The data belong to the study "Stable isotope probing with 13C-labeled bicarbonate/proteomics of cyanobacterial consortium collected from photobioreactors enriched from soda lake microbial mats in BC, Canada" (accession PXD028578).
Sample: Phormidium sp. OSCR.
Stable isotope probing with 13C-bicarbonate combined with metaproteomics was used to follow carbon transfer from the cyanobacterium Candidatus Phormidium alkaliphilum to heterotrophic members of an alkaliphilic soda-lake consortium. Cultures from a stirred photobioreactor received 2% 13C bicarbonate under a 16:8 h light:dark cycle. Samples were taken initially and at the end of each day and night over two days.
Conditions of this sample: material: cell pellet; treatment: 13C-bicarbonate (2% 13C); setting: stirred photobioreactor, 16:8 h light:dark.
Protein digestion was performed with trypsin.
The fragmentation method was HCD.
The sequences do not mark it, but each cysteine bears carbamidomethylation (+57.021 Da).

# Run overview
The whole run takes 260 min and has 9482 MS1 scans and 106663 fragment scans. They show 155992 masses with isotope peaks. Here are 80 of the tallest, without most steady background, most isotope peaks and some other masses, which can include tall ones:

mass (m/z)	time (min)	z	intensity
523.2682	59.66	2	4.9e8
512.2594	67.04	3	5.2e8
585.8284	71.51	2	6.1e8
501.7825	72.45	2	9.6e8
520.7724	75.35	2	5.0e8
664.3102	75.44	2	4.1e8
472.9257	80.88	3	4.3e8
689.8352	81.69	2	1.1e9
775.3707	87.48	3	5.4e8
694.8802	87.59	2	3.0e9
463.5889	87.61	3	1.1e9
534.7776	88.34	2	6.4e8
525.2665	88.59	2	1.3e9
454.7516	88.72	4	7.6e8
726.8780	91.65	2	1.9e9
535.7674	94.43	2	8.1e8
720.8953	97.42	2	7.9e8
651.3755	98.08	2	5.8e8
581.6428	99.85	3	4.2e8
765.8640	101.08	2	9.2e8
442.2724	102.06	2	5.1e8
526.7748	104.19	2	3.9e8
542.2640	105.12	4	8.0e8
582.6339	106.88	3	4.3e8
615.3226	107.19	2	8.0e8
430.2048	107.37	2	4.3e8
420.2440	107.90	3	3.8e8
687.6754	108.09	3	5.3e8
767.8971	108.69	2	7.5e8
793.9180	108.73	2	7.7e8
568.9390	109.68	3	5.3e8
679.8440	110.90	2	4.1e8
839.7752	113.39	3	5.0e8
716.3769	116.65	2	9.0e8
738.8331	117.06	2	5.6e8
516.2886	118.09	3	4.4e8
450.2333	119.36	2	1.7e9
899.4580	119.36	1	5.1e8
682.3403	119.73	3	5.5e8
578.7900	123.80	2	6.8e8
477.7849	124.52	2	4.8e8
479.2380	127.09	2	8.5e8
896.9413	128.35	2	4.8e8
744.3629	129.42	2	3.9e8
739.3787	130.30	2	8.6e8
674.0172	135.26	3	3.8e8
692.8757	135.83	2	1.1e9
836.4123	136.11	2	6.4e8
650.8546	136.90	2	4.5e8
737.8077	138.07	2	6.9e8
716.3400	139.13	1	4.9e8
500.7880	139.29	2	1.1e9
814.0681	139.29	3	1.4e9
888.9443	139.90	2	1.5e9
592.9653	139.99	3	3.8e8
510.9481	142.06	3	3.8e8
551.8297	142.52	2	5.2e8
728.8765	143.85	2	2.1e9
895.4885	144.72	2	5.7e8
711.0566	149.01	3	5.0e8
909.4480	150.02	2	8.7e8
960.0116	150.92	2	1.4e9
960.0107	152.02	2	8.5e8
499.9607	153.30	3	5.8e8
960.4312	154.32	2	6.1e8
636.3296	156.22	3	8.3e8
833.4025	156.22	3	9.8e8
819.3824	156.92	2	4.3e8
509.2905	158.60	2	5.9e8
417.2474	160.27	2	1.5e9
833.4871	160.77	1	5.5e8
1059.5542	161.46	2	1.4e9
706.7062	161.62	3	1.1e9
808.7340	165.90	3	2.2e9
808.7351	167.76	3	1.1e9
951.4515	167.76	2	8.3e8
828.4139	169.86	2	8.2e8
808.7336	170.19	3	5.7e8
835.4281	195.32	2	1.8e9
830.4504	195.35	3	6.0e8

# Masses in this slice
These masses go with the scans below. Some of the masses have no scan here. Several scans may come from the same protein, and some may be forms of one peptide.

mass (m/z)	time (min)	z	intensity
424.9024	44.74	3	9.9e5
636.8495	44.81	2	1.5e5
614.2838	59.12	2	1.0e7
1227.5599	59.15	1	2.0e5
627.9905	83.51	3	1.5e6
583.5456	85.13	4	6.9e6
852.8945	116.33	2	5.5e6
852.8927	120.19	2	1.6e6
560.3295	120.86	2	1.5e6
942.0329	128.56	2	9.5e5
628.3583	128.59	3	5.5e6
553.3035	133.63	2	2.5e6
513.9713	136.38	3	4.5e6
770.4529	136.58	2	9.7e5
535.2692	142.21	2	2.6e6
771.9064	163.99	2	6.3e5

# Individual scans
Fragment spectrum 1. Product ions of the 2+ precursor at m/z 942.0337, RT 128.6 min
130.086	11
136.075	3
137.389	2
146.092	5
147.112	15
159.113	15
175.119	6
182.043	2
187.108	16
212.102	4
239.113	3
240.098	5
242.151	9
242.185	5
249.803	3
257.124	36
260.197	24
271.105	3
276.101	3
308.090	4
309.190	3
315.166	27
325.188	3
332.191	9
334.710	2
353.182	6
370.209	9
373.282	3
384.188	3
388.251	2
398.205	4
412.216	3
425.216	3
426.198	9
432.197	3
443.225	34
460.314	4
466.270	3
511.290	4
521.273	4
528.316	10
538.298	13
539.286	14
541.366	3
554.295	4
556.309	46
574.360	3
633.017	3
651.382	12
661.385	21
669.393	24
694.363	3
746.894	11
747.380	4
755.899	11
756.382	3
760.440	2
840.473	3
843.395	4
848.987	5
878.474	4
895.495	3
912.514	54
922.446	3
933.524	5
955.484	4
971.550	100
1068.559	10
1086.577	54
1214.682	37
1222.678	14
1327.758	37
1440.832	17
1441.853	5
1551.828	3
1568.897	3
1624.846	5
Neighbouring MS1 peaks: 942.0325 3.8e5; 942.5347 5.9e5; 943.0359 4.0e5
First choice: SVQQLLKDPNVSNSLIK
Chance of being right: 99%
Matched peaks: 130.086 -> y1-NH3, 147.112 -> y1, 159.113 -> a2, 187.108 -> b2, 212.102 -> int. PN, 242.151 -> int. QL, 242.185 -> y2-H2O, 257.124 -> int. QQ, 260.197 -> y2, 315.166 -> b3, 370.209 -> int. QQL, 373.282 -> y3, 398.205 -> int. PNVS, 425.216 -> b4-H2O, 426.198 -> b4-NH3, 443.225 -> b4, 460.314 -> y4, 528.316 -> a5, 538.298 -> b5-H2O, 539.286 -> b5-NH3, 556.309 -> b5, 574.360 -> y5, 651.382 -> b6-H2O, 661.385 -> y6, 669.393 -> b6, 746.894 -> b14-H2O(2+), 747.380 -> b14-NH3(2+), 755.899 -> b14(2+), 840.473 -> y15-NH3(2+), 848.987 -> y15(2+), 895.495 -> b8-NH3, 912.514 -> b8, 933.524 -> prec-NH3(2+), 971.550 -> y9, 1068.559 -> y10-H2O, 1086.577 -> y10, 1214.682 -> y11, 1222.678 -> b11, 1327.758 -> y12, 1440.832 -> y13, 1568.897 -> y14

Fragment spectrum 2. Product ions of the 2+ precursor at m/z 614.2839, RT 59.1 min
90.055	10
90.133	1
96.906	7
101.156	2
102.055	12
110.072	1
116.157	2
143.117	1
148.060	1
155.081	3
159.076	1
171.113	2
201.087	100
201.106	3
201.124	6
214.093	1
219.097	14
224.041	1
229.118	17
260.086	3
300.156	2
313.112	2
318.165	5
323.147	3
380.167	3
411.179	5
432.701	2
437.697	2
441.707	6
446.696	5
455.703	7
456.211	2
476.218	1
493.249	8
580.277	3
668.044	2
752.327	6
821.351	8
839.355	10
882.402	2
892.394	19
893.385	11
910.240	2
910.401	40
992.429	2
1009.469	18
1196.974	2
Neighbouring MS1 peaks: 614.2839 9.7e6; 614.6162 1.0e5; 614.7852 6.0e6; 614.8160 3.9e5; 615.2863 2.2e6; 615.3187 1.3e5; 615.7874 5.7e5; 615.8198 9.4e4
First choice: ANHGLSGDSAVEA
Chance of being right: 99%
Matched peaks: 90.055 -> y1, 102.055 -> Imm-E, 110.072 -> Imm-H, 143.117 -> int. GL-CO, 159.076 -> int. SA, 171.113 -> int. GL, 201.087 -> y2-H2O, 201.124 -> int. LS, 219.097 -> y2, 229.118 -> int. VE, 260.086 -> int. SGD, 300.156 -> y3-H2O, 318.165 -> y3, 323.147 -> b3, 380.167 -> b4, 411.179 -> b9-H2O(2+), 446.696 -> b10-H2O(2+), 455.703 -> b10(2+), 476.218 -> b5-NH3, 493.249 -> b5, 580.277 -> b6, 752.327 -> b8, 821.351 -> b9-H2O, 839.355 -> b9, 882.402 -> a10, 892.394 -> b10-H2O, 893.385 -> b10-NH3, 910.401 -> b10, 992.429 -> b11-NH3, 1009.469 -> b11

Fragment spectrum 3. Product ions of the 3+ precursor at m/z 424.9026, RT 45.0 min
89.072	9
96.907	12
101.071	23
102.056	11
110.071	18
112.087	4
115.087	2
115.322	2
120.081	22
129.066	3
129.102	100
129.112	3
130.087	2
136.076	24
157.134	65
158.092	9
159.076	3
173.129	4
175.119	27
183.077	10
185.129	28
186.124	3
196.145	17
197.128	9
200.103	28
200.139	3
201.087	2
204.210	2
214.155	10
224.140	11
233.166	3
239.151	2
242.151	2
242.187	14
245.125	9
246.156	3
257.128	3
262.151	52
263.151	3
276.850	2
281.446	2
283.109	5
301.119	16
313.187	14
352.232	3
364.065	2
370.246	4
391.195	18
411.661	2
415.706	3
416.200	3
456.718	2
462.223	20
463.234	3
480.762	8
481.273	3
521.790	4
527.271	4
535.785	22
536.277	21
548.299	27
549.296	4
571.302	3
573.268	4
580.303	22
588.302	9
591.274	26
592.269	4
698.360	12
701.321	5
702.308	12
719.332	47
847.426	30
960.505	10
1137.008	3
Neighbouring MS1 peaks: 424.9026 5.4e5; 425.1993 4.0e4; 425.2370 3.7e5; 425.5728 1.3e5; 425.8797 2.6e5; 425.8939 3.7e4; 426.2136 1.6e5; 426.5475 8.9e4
First choice: LAQLKQEAESR
Chance of being right: 99%
Matched peaks: 101.071 -> Imm-Q, 102.056 -> Imm-E, 112.087 -> Imm-R-NH3, 129.112 -> Imm-R, 157.134 -> a2, 158.092 -> y1-NH3, 175.119 -> y1, 183.077 -> int. EA-H2O, 185.129 -> b2, 200.103 -> int. AQ, 201.087 -> int. EA, 214.155 -> int. QL-CO, 242.151 -> int. QL, 242.187 -> int. LK, 245.125 -> y2-NH3, 262.151 -> y2, 313.187 -> b3, 370.246 -> int. QLK, 391.195 -> y3, 415.706 -> y7-NH3(2+), 480.762 -> y8(2+), 535.785 -> y9-H2O(2+), 536.277 -> y9-NH3(2+), 571.302 -> y10-H2O(2+), 573.268 -> y5-H2O, 580.303 -> y10(2+), 591.274 -> y5, 701.321 -> y6-H2O, 702.308 -> y6-NH3, 719.332 -> y6, 847.426 -> y7, 960.505 -> y8

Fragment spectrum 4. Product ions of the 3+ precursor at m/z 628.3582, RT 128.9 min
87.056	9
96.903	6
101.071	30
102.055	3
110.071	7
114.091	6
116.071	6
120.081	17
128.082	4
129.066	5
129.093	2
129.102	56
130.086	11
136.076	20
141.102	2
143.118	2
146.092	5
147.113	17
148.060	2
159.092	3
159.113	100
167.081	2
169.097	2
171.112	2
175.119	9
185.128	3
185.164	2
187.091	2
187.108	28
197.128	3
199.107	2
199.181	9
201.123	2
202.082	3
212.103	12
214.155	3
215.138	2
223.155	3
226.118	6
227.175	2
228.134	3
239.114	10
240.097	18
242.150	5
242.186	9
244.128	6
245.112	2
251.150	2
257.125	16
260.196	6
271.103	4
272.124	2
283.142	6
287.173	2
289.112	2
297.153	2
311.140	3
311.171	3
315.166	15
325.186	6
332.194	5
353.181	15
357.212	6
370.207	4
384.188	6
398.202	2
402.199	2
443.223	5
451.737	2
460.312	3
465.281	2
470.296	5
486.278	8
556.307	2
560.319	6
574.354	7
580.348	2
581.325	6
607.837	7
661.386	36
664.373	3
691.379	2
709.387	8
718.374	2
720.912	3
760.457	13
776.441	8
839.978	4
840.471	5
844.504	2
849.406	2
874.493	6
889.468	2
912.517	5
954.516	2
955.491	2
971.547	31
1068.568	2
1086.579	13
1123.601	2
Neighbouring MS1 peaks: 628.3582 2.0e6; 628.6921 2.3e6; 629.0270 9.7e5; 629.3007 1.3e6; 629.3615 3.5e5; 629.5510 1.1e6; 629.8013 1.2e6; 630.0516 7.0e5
The same neutral mass as scan 1, in a different charge state and at about the same time. Shared peaks include scan 1's b8, y1, y2, y4, y5, y6, y9 and y10.
First choice: SVQQLLKDPNVSNSLIK
Chance of being right: 99%
Matched peaks: 87.056 -> Imm-N, 101.071 -> Imm-Q, 129.102 -> y1-H2O, 130.086 -> y1-NH3, 147.113 -> y1, 159.113 -> a2, 169.097 -> b2-H2O, 187.108 -> b2, 199.181 -> int. LL-CO, 201.123 -> int. SL, 202.082 -> int. SN, 212.103 -> int. PN, 214.155 -> int. QL-CO, 227.175 -> int. LL, 228.134 -> int. VQ, 242.150 -> int. QL, 242.186 -> y2-H2O, 244.128 -> int. KD, 257.125 -> int. QQ, 260.196 -> y2, 271.103 -> int. SNS-H2O, 287.173 -> a3, 289.112 -> int. SNS, 297.153 -> b3-H2O, 311.171 -> int. PNV, 315.166 -> b3, 357.212 -> int. LKD, 370.207 -> int. QQL, 398.202 -> int. PNVS, 402.199 -> int. SNSL, 443.223 -> b4, 460.312 -> y4, 470.296 -> int. LLKD, 486.278 -> y9(2+), 556.307 -> b5, 574.354 -> y5, 607.837 -> y11(2+), 661.386 -> y6, 664.373 -> y12(2+), 760.457 -> y7, 776.441 -> y14-NH3(2+), 839.978 -> y15-H2O(2+), 840.471 -> y15-NH3(2+), 874.493 -> y8, 912.517 -> b8, 954.516 -> y9-NH3, 971.547 -> y9, 1068.568 -> y10-H2O, 1086.579 -> y10, 1123.601 -> b10

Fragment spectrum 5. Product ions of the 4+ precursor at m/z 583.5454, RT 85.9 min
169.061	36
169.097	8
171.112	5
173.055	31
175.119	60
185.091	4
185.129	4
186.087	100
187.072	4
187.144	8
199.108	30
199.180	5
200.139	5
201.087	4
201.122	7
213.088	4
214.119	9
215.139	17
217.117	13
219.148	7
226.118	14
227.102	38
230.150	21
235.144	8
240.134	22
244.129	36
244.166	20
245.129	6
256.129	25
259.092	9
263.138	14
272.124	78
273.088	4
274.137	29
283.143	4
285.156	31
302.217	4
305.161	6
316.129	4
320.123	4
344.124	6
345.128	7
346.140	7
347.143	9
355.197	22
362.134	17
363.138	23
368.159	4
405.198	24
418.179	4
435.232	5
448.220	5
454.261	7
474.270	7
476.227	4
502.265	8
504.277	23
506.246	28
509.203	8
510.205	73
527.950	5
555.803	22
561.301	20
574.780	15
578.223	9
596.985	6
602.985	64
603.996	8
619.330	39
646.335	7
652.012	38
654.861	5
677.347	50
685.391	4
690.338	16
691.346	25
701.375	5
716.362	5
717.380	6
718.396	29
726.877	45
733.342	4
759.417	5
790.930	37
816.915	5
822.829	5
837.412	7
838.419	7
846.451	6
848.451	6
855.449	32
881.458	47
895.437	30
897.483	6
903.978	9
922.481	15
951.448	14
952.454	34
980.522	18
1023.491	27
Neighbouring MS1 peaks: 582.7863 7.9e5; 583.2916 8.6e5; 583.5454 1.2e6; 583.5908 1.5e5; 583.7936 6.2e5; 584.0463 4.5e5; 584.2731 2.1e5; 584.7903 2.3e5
First choice: none found

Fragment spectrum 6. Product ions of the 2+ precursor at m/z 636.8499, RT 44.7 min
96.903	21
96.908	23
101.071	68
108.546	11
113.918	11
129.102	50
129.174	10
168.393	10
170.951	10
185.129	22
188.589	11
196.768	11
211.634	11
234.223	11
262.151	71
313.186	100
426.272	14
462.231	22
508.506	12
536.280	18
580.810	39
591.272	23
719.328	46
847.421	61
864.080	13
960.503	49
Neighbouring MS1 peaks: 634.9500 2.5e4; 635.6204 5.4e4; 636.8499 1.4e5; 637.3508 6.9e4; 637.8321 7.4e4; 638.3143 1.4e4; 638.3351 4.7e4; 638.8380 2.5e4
Same neutral mass as scan 3, at another charge and at about the same time. Shared peaks include that scan's b2, b3, y2, y5, y6, y7 and y8.
First choice: LAQLKQEAESR
Chance of being right: 99%
Matched peaks: 101.071 -> Imm-Q, 185.129 -> b2, 262.151 -> y2, 313.186 -> b3, 426.272 -> b4, 462.231 -> y4, 536.280 -> y9-NH3(2+), 591.272 -> y5, 719.328 -> y6, 847.421 -> y7, 960.503 -> y8

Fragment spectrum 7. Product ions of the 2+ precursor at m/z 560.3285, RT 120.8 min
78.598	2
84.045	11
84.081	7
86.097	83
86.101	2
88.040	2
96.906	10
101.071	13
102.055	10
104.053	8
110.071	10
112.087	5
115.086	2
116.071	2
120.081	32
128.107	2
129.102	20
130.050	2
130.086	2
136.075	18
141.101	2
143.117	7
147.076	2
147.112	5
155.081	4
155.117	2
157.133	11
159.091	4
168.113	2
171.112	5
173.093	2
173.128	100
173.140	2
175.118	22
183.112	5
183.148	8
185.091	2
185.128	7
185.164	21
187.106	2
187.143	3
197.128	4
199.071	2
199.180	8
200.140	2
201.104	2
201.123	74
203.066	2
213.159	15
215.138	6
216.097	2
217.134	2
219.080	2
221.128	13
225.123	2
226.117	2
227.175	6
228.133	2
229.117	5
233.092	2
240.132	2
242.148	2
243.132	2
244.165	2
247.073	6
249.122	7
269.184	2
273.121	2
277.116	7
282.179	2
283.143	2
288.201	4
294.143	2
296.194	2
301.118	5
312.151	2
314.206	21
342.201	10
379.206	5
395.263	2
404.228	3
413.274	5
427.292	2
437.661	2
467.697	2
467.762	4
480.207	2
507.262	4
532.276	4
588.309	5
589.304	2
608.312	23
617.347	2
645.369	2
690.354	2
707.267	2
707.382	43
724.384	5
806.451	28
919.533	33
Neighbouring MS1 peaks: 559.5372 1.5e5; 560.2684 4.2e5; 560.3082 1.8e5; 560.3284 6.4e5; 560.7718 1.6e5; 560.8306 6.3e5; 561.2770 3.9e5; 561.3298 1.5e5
First choice: TVLVVTQGFR
Chance of being right: 99%
Matched peaks: 84.045 -> Imm-Q-NH3, 86.097 -> Imm-L/I, 101.071 -> Imm-Q, 112.087 -> Imm-R-NH3, 120.081 -> Imm-F, 173.128 -> a2, 175.118 -> y1, 183.112 -> b2-H2O, 185.164 -> int. VL-CO, 201.123 -> b2, 213.159 -> int. VL, 296.194 -> b3-H2O, 314.206 -> b3, 379.206 -> y3, 395.263 -> b4-H2O, 413.274 -> b4, 507.262 -> y4, 608.312 -> y5, 690.354 -> y6-NH3, 707.382 -> y6, 806.451 -> y7, 919.533 -> y8

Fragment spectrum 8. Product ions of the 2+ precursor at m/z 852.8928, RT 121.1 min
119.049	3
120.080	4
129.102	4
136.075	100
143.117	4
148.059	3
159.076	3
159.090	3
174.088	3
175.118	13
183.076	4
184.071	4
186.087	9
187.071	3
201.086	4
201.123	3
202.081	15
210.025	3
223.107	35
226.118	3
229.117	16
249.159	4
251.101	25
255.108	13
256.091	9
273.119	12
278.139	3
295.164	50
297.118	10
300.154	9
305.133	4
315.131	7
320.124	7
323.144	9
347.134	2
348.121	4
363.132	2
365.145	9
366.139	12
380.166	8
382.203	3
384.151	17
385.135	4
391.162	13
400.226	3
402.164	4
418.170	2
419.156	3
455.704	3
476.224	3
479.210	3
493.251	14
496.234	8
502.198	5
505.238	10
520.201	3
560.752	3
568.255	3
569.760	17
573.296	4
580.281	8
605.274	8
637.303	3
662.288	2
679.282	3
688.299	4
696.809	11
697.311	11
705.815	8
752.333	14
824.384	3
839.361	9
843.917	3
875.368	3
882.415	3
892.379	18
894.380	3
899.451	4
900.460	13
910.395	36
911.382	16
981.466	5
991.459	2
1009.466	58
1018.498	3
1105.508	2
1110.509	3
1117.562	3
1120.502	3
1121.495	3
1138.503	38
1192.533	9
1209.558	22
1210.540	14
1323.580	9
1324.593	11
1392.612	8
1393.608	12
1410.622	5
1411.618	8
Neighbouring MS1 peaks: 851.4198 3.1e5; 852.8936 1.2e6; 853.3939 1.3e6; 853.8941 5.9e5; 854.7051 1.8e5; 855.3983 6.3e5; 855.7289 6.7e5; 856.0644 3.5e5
Relative to scan 2, the neutral mass is about 477.22 Da heavier. Recurring here: that scan's b4, b5, b6, b8, b9, b10, b10(2+) and b11.
First choice: ANHGLSGDSAVEANSYL
Chance of being right: 99%
Matched peaks: 136.075 -> Imm-Y, 159.076 -> int. SA, 174.088 -> int. NS-CO, 183.076 -> int. EA-H2O, 184.071 -> int. NS-H2O, 186.087 -> b2, 201.086 -> int. EA, 201.123 -> int. LS, 202.081 -> int. NS, 223.107 -> int. SY-CO, 229.117 -> int. VE, 251.101 -> int. SY, 255.108 -> int. ANS-H2O, 273.119 -> int. ANS, 295.164 -> y2, 297.118 -> int. EAN-H2O, 300.154 -> int. AVE, 305.133 -> b3-H2O, 315.131 -> int. EAN, 323.144 -> b3, 347.134 -> int. NSY-H2O, 365.145 -> int. NSY, 380.166 -> b4, 382.203 -> y3, 455.704 -> b10(2+), 476.224 -> b5-NH3, 479.210 -> y4-NH3, 493.251 -> b5, 496.234 -> y4, 505.238 -> b11(2+), 560.752 -> b12-H2O(2+), 569.760 -> b12(2+), 580.281 -> b6, 605.274 -> b13(2+), 637.303 -> b7, 662.288 -> b14(2+), 679.282 -> y6-NH3, 696.809 -> b15-H2O(2+), 697.311 -> b15-NH3(2+), 705.815 -> b15(2+), 752.333 -> b8, 839.361 -> b9, 892.379 -> b10-H2O, 910.395 -> b10, 981.466 -> a11, 991.459 -> b11-H2O, 1009.466 -> b11, 1110.509 -> a12, 1120.502 -> b12-H2O, 1121.495 -> b12-NH3, 1138.503 -> b12, 1192.533 -> b13-NH3, 1209.558 -> b13, 1323.580 -> b14, 1324.593 -> b14 13C, 1392.612 -> b15-H2O, 1393.608 -> b15-NH3, 1410.622 -> b15

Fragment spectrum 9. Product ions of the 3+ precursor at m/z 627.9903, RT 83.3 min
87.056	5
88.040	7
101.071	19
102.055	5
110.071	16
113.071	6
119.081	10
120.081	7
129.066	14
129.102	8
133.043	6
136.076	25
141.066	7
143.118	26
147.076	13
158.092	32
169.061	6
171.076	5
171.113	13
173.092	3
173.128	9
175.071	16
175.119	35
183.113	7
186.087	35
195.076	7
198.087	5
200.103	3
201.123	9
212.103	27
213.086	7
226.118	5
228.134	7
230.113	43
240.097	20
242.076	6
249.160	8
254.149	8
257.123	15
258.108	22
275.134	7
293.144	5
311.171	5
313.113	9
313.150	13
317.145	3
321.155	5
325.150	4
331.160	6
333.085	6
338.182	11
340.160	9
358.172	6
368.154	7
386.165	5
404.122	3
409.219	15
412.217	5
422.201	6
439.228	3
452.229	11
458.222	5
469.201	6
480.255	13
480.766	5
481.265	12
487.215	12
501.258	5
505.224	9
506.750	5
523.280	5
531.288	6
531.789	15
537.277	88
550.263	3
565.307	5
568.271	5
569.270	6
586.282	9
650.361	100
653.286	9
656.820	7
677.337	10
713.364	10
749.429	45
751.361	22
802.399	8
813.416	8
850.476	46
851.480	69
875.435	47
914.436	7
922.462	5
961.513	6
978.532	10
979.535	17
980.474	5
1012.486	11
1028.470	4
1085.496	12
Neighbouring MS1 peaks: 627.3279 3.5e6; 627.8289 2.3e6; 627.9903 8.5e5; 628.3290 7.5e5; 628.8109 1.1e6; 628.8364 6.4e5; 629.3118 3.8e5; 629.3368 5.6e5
First choice: NAATVLTAQHPTPQGYGR
Chance of being right: 98%
Matched peaks: 87.056 -> a1, 101.071 -> Imm-Q, 110.071 -> Imm-H, 136.076 -> Imm-Y, 158.092 -> a2, 169.061 -> b2-NH3, 175.119 -> y1, 186.087 -> b2, 240.097 -> b3-NH3, 257.123 -> b3, 340.160 -> b4-H2O, 358.172 -> b4, 439.228 -> b5-H2O, 452.229 -> y4, 506.750 -> y9(2+), 656.820 -> y12(2+), 677.337 -> y6, 713.364 -> y13(2+), 813.416 -> y15(2+), 875.435 -> y8, 1012.486 -> y9

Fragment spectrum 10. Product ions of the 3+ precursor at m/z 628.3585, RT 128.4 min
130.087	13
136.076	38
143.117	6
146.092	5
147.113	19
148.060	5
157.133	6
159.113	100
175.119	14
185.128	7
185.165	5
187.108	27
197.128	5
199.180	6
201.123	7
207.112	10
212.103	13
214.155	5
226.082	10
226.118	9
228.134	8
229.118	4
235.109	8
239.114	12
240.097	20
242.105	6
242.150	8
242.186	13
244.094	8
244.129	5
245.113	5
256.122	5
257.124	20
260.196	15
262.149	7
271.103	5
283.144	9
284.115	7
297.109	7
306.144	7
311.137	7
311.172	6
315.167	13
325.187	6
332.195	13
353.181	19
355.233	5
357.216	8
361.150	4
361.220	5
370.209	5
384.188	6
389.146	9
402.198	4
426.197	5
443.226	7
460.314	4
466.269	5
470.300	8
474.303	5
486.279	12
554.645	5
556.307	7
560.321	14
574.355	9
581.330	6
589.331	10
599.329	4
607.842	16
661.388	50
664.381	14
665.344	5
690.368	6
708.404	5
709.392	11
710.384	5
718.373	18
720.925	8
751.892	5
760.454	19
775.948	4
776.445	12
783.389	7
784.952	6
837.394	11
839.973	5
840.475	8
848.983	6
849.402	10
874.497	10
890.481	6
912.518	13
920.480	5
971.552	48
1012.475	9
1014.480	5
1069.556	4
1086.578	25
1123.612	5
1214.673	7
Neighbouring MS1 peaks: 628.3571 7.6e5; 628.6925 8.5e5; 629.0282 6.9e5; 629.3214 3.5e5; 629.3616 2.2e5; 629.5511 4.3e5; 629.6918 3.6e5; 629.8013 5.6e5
The same neutral mass as scan 1, in a different charge state and at about the same time. The peaks in common include that scan's y2, y4, y5, y6, y9, y10, y11 and y15(2+).
First choice: SVQQLLKDPNVSNSLIK
Chance of being right: 99%
Matched peaks: 130.087 -> y1-NH3, 147.113 -> y1, 159.113 -> a2, 187.108 -> b2, 201.123 -> int. SL, 212.103 -> int. PN, 214.155 -> int. QL-CO, 228.134 -> int. VQ, 242.150 -> int. QL, 242.186 -> y2-H2O, 244.129 -> int. KD, 257.124 -> int. QQ, 260.196 -> y2, 311.172 -> int. PNV, 315.167 -> b3, 355.233 -> int. QLL, 357.216 -> int. LKD, 370.209 -> int. QQL, 402.198 -> int. SNSL, 426.197 -> b4-NH3, 443.226 -> b4, 460.314 -> y4, 470.300 -> int. LLKD, 486.279 -> y9(2+), 556.307 -> b5, 574.355 -> y5, 599.329 -> y11-NH3(2+), 607.842 -> y11(2+), 661.388 -> y6, 664.381 -> y12(2+), 720.925 -> y13(2+), 760.454 -> y7, 775.948 -> y14-H2O(2+), 776.445 -> y14-NH3(2+), 784.952 -> y14(2+), 839.973 -> y15-H2O(2+), 840.475 -> y15-NH3(2+), 848.983 -> y15(2+), 874.497 -> y8, 912.518 -> b8, 971.552 -> y9, 1069.556 -> y10-NH3, 1086.578 -> y10, 1123.612 -> b10, 1214.673 -> y11

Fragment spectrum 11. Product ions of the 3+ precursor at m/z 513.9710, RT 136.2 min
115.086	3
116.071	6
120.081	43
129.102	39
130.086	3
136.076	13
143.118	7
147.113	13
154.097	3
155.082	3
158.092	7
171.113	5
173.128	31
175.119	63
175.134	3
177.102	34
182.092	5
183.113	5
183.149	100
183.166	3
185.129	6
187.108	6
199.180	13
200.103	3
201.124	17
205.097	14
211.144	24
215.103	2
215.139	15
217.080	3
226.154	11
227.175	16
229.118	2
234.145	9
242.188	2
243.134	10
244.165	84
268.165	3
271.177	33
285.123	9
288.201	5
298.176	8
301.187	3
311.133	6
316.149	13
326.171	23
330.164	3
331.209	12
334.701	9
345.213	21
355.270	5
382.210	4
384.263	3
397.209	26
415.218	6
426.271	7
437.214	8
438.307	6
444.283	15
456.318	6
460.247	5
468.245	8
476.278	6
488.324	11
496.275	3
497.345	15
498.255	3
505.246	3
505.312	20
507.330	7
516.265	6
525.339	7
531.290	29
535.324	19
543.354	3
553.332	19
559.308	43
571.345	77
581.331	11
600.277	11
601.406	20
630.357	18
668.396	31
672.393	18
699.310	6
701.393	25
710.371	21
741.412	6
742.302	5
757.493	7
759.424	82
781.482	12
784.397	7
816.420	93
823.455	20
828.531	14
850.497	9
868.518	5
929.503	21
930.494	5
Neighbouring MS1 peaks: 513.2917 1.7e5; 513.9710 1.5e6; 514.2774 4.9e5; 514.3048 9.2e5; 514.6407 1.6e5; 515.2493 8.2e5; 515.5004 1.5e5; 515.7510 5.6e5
First choice: KILTDPLSIDVTPK
Chance of being right: 99%
Matched peaks: 129.102 -> y1-H2O, 130.086 -> y1-NH3, 147.113 -> y1, 226.154 -> y2-H2O, 242.188 -> b2, 244.165 -> y2, 298.176 -> int. PLS, 316.149 -> int. SID, 326.171 -> int. DPL, 330.164 -> int. LTD, 334.701 -> b6(2+), 345.213 -> y3, 355.270 -> b3, 415.218 -> int. SIDV, 426.271 -> y4-H2O, 438.307 -> b4-H2O, 444.283 -> y4, 456.318 -> b4, 476.278 -> y9-H2O(2+), 543.354 -> a5, 553.332 -> b5-H2O, 559.308 -> y5, 571.345 -> b5, 668.396 -> b6, 672.393 -> y6, 741.412 -> y7-H2O, 759.424 -> y7, 781.482 -> b7, 850.497 -> b8-H2O, 868.518 -> b8

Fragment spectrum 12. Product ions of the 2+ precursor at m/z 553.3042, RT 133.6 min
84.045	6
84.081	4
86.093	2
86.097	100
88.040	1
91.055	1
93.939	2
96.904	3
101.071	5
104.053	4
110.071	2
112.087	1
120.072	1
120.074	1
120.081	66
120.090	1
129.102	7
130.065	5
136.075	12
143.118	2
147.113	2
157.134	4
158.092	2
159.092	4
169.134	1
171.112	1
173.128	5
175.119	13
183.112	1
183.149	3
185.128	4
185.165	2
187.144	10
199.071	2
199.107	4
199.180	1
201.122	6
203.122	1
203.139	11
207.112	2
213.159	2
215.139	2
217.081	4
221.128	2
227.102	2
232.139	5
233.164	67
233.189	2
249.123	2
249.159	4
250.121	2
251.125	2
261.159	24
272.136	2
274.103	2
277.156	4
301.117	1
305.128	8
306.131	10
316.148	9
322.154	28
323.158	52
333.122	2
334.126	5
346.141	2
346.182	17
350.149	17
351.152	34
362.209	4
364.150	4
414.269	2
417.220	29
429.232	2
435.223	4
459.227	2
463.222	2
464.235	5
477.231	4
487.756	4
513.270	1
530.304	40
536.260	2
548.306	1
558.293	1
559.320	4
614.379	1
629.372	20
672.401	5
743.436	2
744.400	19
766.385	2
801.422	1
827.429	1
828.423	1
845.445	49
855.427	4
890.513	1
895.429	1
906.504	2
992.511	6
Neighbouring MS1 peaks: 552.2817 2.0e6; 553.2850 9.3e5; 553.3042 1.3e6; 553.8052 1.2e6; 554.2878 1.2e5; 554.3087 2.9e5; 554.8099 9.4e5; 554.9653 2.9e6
First choice: LFTDVLAGNR
Chance of being right: 50%
Lower-ranked matches: LFTDVIAGNR 50%
These differ only by I and L, which have the same mass.
Matched peaks for the first candidate: 86.097 -> Imm-L/I, 88.040 -> Imm-D, 112.087 -> Imm-R-NH3, 120.081 -> Imm-F, 157.134 -> int. LA-CO, 158.092 -> y1-NH3, 175.119 -> y1, 185.128 -> int. LA, 185.165 -> int. VL-CO, 199.071 -> int. TD-H2O, 213.159 -> int. VL, 217.081 -> int. TD, 221.128 -> int. FT-CO, 233.164 -> a2, 249.123 -> int. FT, 261.159 -> b2, 272.136 -> y2-NH3, 316.148 -> int. TDV, 346.141 -> int. FTD-H2O, 346.182 -> y3, 362.209 -> b3, 364.150 -> int. FTD, 417.220 -> y4, 429.232 -> int. TDVL, 459.227 -> b4-H2O, 477.231 -> b4, 487.756 -> y9-H2O(2+), 530.304 -> y5, 558.293 -> b5-H2O, 629.372 -> y6, 744.400 -> y7, 827.429 -> y8-H2O, 828.423 -> y8-NH3, 845.445 -> y8, 992.511 -> y9

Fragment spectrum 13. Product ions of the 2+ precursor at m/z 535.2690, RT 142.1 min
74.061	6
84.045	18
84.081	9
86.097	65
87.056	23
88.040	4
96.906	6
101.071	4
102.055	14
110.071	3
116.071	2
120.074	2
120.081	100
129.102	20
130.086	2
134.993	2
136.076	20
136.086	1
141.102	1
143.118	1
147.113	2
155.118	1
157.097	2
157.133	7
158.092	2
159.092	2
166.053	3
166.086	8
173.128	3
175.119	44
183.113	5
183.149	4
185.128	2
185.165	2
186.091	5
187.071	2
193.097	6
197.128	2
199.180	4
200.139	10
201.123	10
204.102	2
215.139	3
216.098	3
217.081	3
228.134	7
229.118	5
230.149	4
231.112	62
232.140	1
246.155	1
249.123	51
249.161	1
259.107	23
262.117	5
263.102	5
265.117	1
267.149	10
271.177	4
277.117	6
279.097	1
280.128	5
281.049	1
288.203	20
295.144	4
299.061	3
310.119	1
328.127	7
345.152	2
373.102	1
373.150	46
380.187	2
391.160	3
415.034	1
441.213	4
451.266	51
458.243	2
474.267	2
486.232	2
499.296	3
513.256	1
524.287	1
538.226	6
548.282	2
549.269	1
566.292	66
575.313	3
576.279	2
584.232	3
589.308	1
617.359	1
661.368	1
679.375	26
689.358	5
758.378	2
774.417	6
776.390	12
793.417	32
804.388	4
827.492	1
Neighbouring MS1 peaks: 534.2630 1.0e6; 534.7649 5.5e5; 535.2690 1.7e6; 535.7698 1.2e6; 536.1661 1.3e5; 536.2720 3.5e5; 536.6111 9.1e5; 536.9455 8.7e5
First choice: EFNLDYLR
Chance of being right: 99%
Matched peaks: 84.045 -> Imm-E-H2O, 86.097 -> Imm-L/I, 87.056 -> Imm-N, 88.040 -> Imm-D, 102.055 -> a1, 120.081 -> Imm-F, 136.076 -> Imm-Y, 158.092 -> y1-NH3, 175.119 -> y1, 200.139 -> int. NL-CO, 201.123 -> int. LD-CO, 228.134 -> int. NL, 229.118 -> int. LD, 249.123 -> a2, 259.107 -> b2-H2O, 262.117 -> int. FN, 271.177 -> y2-NH3, 277.117 -> b2, 279.097 -> int. DY, 288.203 -> y2, 373.150 -> b3-H2O, 391.160 -> b3, 451.266 -> y3, 486.232 -> b4-H2O, 548.282 -> y4-H2O, 549.269 -> y4-NH3, 566.292 -> y4, 661.368 -> y5-H2O, 679.375 -> y5, 776.390 -> y6-NH3, 793.417 -> y6

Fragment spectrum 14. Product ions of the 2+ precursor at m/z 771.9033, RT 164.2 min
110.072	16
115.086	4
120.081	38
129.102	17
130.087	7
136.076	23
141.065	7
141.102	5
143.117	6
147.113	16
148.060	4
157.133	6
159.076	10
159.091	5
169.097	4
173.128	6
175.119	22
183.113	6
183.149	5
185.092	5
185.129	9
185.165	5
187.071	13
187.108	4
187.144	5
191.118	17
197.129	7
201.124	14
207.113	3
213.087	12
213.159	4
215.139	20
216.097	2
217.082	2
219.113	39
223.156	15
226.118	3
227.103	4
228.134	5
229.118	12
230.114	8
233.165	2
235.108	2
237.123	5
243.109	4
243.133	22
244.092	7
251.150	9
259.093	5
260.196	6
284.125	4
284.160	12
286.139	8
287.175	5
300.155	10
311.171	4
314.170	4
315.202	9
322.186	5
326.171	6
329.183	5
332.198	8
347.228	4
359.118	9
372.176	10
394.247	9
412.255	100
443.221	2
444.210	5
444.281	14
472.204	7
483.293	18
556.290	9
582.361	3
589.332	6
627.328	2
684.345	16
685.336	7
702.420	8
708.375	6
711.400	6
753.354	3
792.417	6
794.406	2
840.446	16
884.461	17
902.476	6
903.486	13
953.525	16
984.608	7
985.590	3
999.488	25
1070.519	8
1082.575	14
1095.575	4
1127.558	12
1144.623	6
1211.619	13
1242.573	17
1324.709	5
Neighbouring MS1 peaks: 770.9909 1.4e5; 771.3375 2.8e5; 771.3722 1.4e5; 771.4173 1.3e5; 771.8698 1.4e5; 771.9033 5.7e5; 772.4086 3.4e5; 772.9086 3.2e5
First choice: FALEELEEVAPPAK
Chance of being right: 99%
Matched peaks: 120.081 -> Imm-F, 129.102 -> y1-H2O, 130.087 -> y1-NH3, 147.113 -> y1, 191.118 -> a2, 201.124 -> y2-NH3, 219.113 -> b2, 300.155 -> int. EVA, 314.170 -> int. ALE, 315.202 -> y3, 332.198 -> b3, 372.176 -> int. LEE, 394.247 -> y4-H2O, 412.255 -> y4, 483.293 -> y5, 582.361 -> y6, 711.400 -> y7, 840.446 -> y8, 953.525 -> y9, 1082.575 -> y10, 1211.619 -> y11, 1324.709 -> y12

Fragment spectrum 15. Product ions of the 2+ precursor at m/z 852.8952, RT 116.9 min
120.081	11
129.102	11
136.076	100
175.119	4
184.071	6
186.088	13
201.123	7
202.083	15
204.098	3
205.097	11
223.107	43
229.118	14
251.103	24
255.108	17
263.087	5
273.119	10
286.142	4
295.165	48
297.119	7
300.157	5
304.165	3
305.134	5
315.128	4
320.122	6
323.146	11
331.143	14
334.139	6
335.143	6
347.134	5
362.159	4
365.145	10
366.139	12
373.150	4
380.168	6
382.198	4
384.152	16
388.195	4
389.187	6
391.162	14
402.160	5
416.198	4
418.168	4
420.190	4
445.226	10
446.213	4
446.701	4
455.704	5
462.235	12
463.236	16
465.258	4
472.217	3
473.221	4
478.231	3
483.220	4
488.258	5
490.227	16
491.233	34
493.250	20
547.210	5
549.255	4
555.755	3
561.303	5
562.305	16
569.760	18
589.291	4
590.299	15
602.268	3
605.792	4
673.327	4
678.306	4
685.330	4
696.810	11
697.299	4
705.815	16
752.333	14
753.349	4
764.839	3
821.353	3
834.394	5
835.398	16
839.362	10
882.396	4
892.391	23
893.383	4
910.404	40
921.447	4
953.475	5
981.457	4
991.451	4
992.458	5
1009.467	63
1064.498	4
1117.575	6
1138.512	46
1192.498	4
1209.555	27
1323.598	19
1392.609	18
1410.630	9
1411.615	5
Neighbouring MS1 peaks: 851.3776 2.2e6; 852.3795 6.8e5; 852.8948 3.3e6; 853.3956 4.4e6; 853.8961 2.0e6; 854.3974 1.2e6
Same precursor as scan 8, but 4 min earlier. Shared peaks include scan 8's b12, b12(2+), b13, b14, b15, b15(2+), y2 and y3.
First choice: ANHGLSGDSAVEANSYL
Chance of being right: 99%
Matched peaks: 136.076 -> Imm-Y, 184.071 -> int. NS-H2O, 186.088 -> b2, 201.123 -> int. LS, 202.083 -> int. NS, 223.107 -> int. SY-CO, 229.118 -> int. VE, 251.103 -> int. SY, 255.108 -> int. ANS-H2O, 273.119 -> int. ANS, 295.165 -> y2, 297.119 -> int. EAN-H2O, 300.157 -> int. AVE, 305.134 -> b3-H2O, 315.128 -> int. EAN, 323.146 -> b3, 347.134 -> int. NSY-H2O, 362.159 -> b4-H2O, 365.145 -> int. NSY, 380.168 -> b4, 382.198 -> y3, 402.160 -> int. EANS, 420.190 -> b9(2+), 446.701 -> b10-H2O(2+), 455.704 -> b10(2+), 465.258 -> a5, 478.231 -> y4-H2O, 493.250 -> b5, 569.760 -> b12(2+), 678.306 -> y6-H2O, 696.810 -> b15-H2O(2+), 697.299 -> b15-NH3(2+), 705.815 -> b15(2+), 752.333 -> b8, 821.353 -> b9-H2O, 839.362 -> b9, 892.391 -> b10-H2O, 893.383 -> b10-NH3, 910.404 -> b10, 991.451 -> b11-H2O, 992.458 -> b11-NH3, 1009.467 -> b11, 1138.512 -> b12, 1209.555 -> b13, 1323.598 -> b14, 1392.609 -> b15-H2O, 1410.630 -> b15

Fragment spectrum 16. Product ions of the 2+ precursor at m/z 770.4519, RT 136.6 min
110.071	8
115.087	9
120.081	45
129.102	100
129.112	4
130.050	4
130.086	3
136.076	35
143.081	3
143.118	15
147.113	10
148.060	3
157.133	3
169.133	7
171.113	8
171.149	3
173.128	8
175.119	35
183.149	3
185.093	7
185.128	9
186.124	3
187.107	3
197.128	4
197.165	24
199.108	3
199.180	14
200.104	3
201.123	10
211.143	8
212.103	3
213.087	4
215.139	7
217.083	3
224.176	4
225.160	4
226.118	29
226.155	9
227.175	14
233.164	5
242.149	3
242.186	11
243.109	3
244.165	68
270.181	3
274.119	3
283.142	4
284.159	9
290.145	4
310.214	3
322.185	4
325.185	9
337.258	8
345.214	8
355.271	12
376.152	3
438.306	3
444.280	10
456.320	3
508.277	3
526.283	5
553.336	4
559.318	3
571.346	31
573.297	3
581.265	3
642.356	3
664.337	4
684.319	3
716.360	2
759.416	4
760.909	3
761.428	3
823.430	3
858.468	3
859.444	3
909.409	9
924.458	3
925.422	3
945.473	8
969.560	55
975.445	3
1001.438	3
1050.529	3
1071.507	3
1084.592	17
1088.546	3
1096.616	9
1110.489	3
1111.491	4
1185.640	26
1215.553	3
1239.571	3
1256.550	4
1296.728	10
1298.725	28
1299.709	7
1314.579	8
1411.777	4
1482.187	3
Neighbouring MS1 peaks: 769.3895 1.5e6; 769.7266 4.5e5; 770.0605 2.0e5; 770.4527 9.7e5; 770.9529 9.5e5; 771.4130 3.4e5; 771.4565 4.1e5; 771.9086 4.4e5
Same neutral mass as scan 11, at another charge and at about the same time. Recurring here: that scan's b4, b5, y1, y2, y3, y4, y5 and y7.
First choice: KILTDPLSIDVTPK
Chance of being right: 99%
Matched peaks: 129.102 -> y1-H2O, 130.086 -> y1-NH3, 147.113 -> y1, 224.176 -> b2-H2O, 225.160 -> b2-NH3, 226.155 -> y2-H2O, 242.186 -> b2, 244.165 -> y2, 337.258 -> b3-H2O, 345.214 -> y3, 355.271 -> b3, 438.306 -> b4-H2O, 444.280 -> y4, 456.320 -> b4, 553.336 -> b5-H2O, 559.318 -> y5, 571.346 -> b5, 759.416 -> y7, 969.560 -> y9, 1084.592 -> y10, 1096.616 -> b10, 1185.640 -> y11, 1296.728 -> b12, 1298.725 -> y12, 1411.777 -> y13

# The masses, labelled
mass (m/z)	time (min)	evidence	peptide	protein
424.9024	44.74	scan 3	LAQLKQEAESR	-
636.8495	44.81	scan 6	LAQLKQEAESR	-
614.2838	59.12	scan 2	ANHGLSGDSAVEA	-
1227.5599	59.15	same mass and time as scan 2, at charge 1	ANHGLSGDSAVEA	-
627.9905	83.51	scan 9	NAATVLTAQHPTPQGYGR	-
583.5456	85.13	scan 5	unlabelled	-
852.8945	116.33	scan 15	ANHGLSGDSAVEANSYL	-
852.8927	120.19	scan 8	ANHGLSGDSAVEANSYL	-
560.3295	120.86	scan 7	TVLVVTQGFR	-
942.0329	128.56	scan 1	SVQQLLKDPNVSNSLIK	-
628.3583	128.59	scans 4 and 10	SVQQLLKDPNVSNSLIK	-
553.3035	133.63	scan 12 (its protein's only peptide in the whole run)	LFTDVLAGNR (I or L uncertain)	HAD superfamily (Subfamily IIIA) phosphatase, TIGR01668 (K9VDP9) (rests on one peptide)
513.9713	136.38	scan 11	KILTDPLSIDVTPK	-
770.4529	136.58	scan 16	KILTDPLSIDVTPK	-
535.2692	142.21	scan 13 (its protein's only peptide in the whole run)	EFNLDYLR	Uncharacterized protein (A0A1U7JA34) (rests on one peptide)
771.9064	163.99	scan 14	FALEELEEVAPPAK	-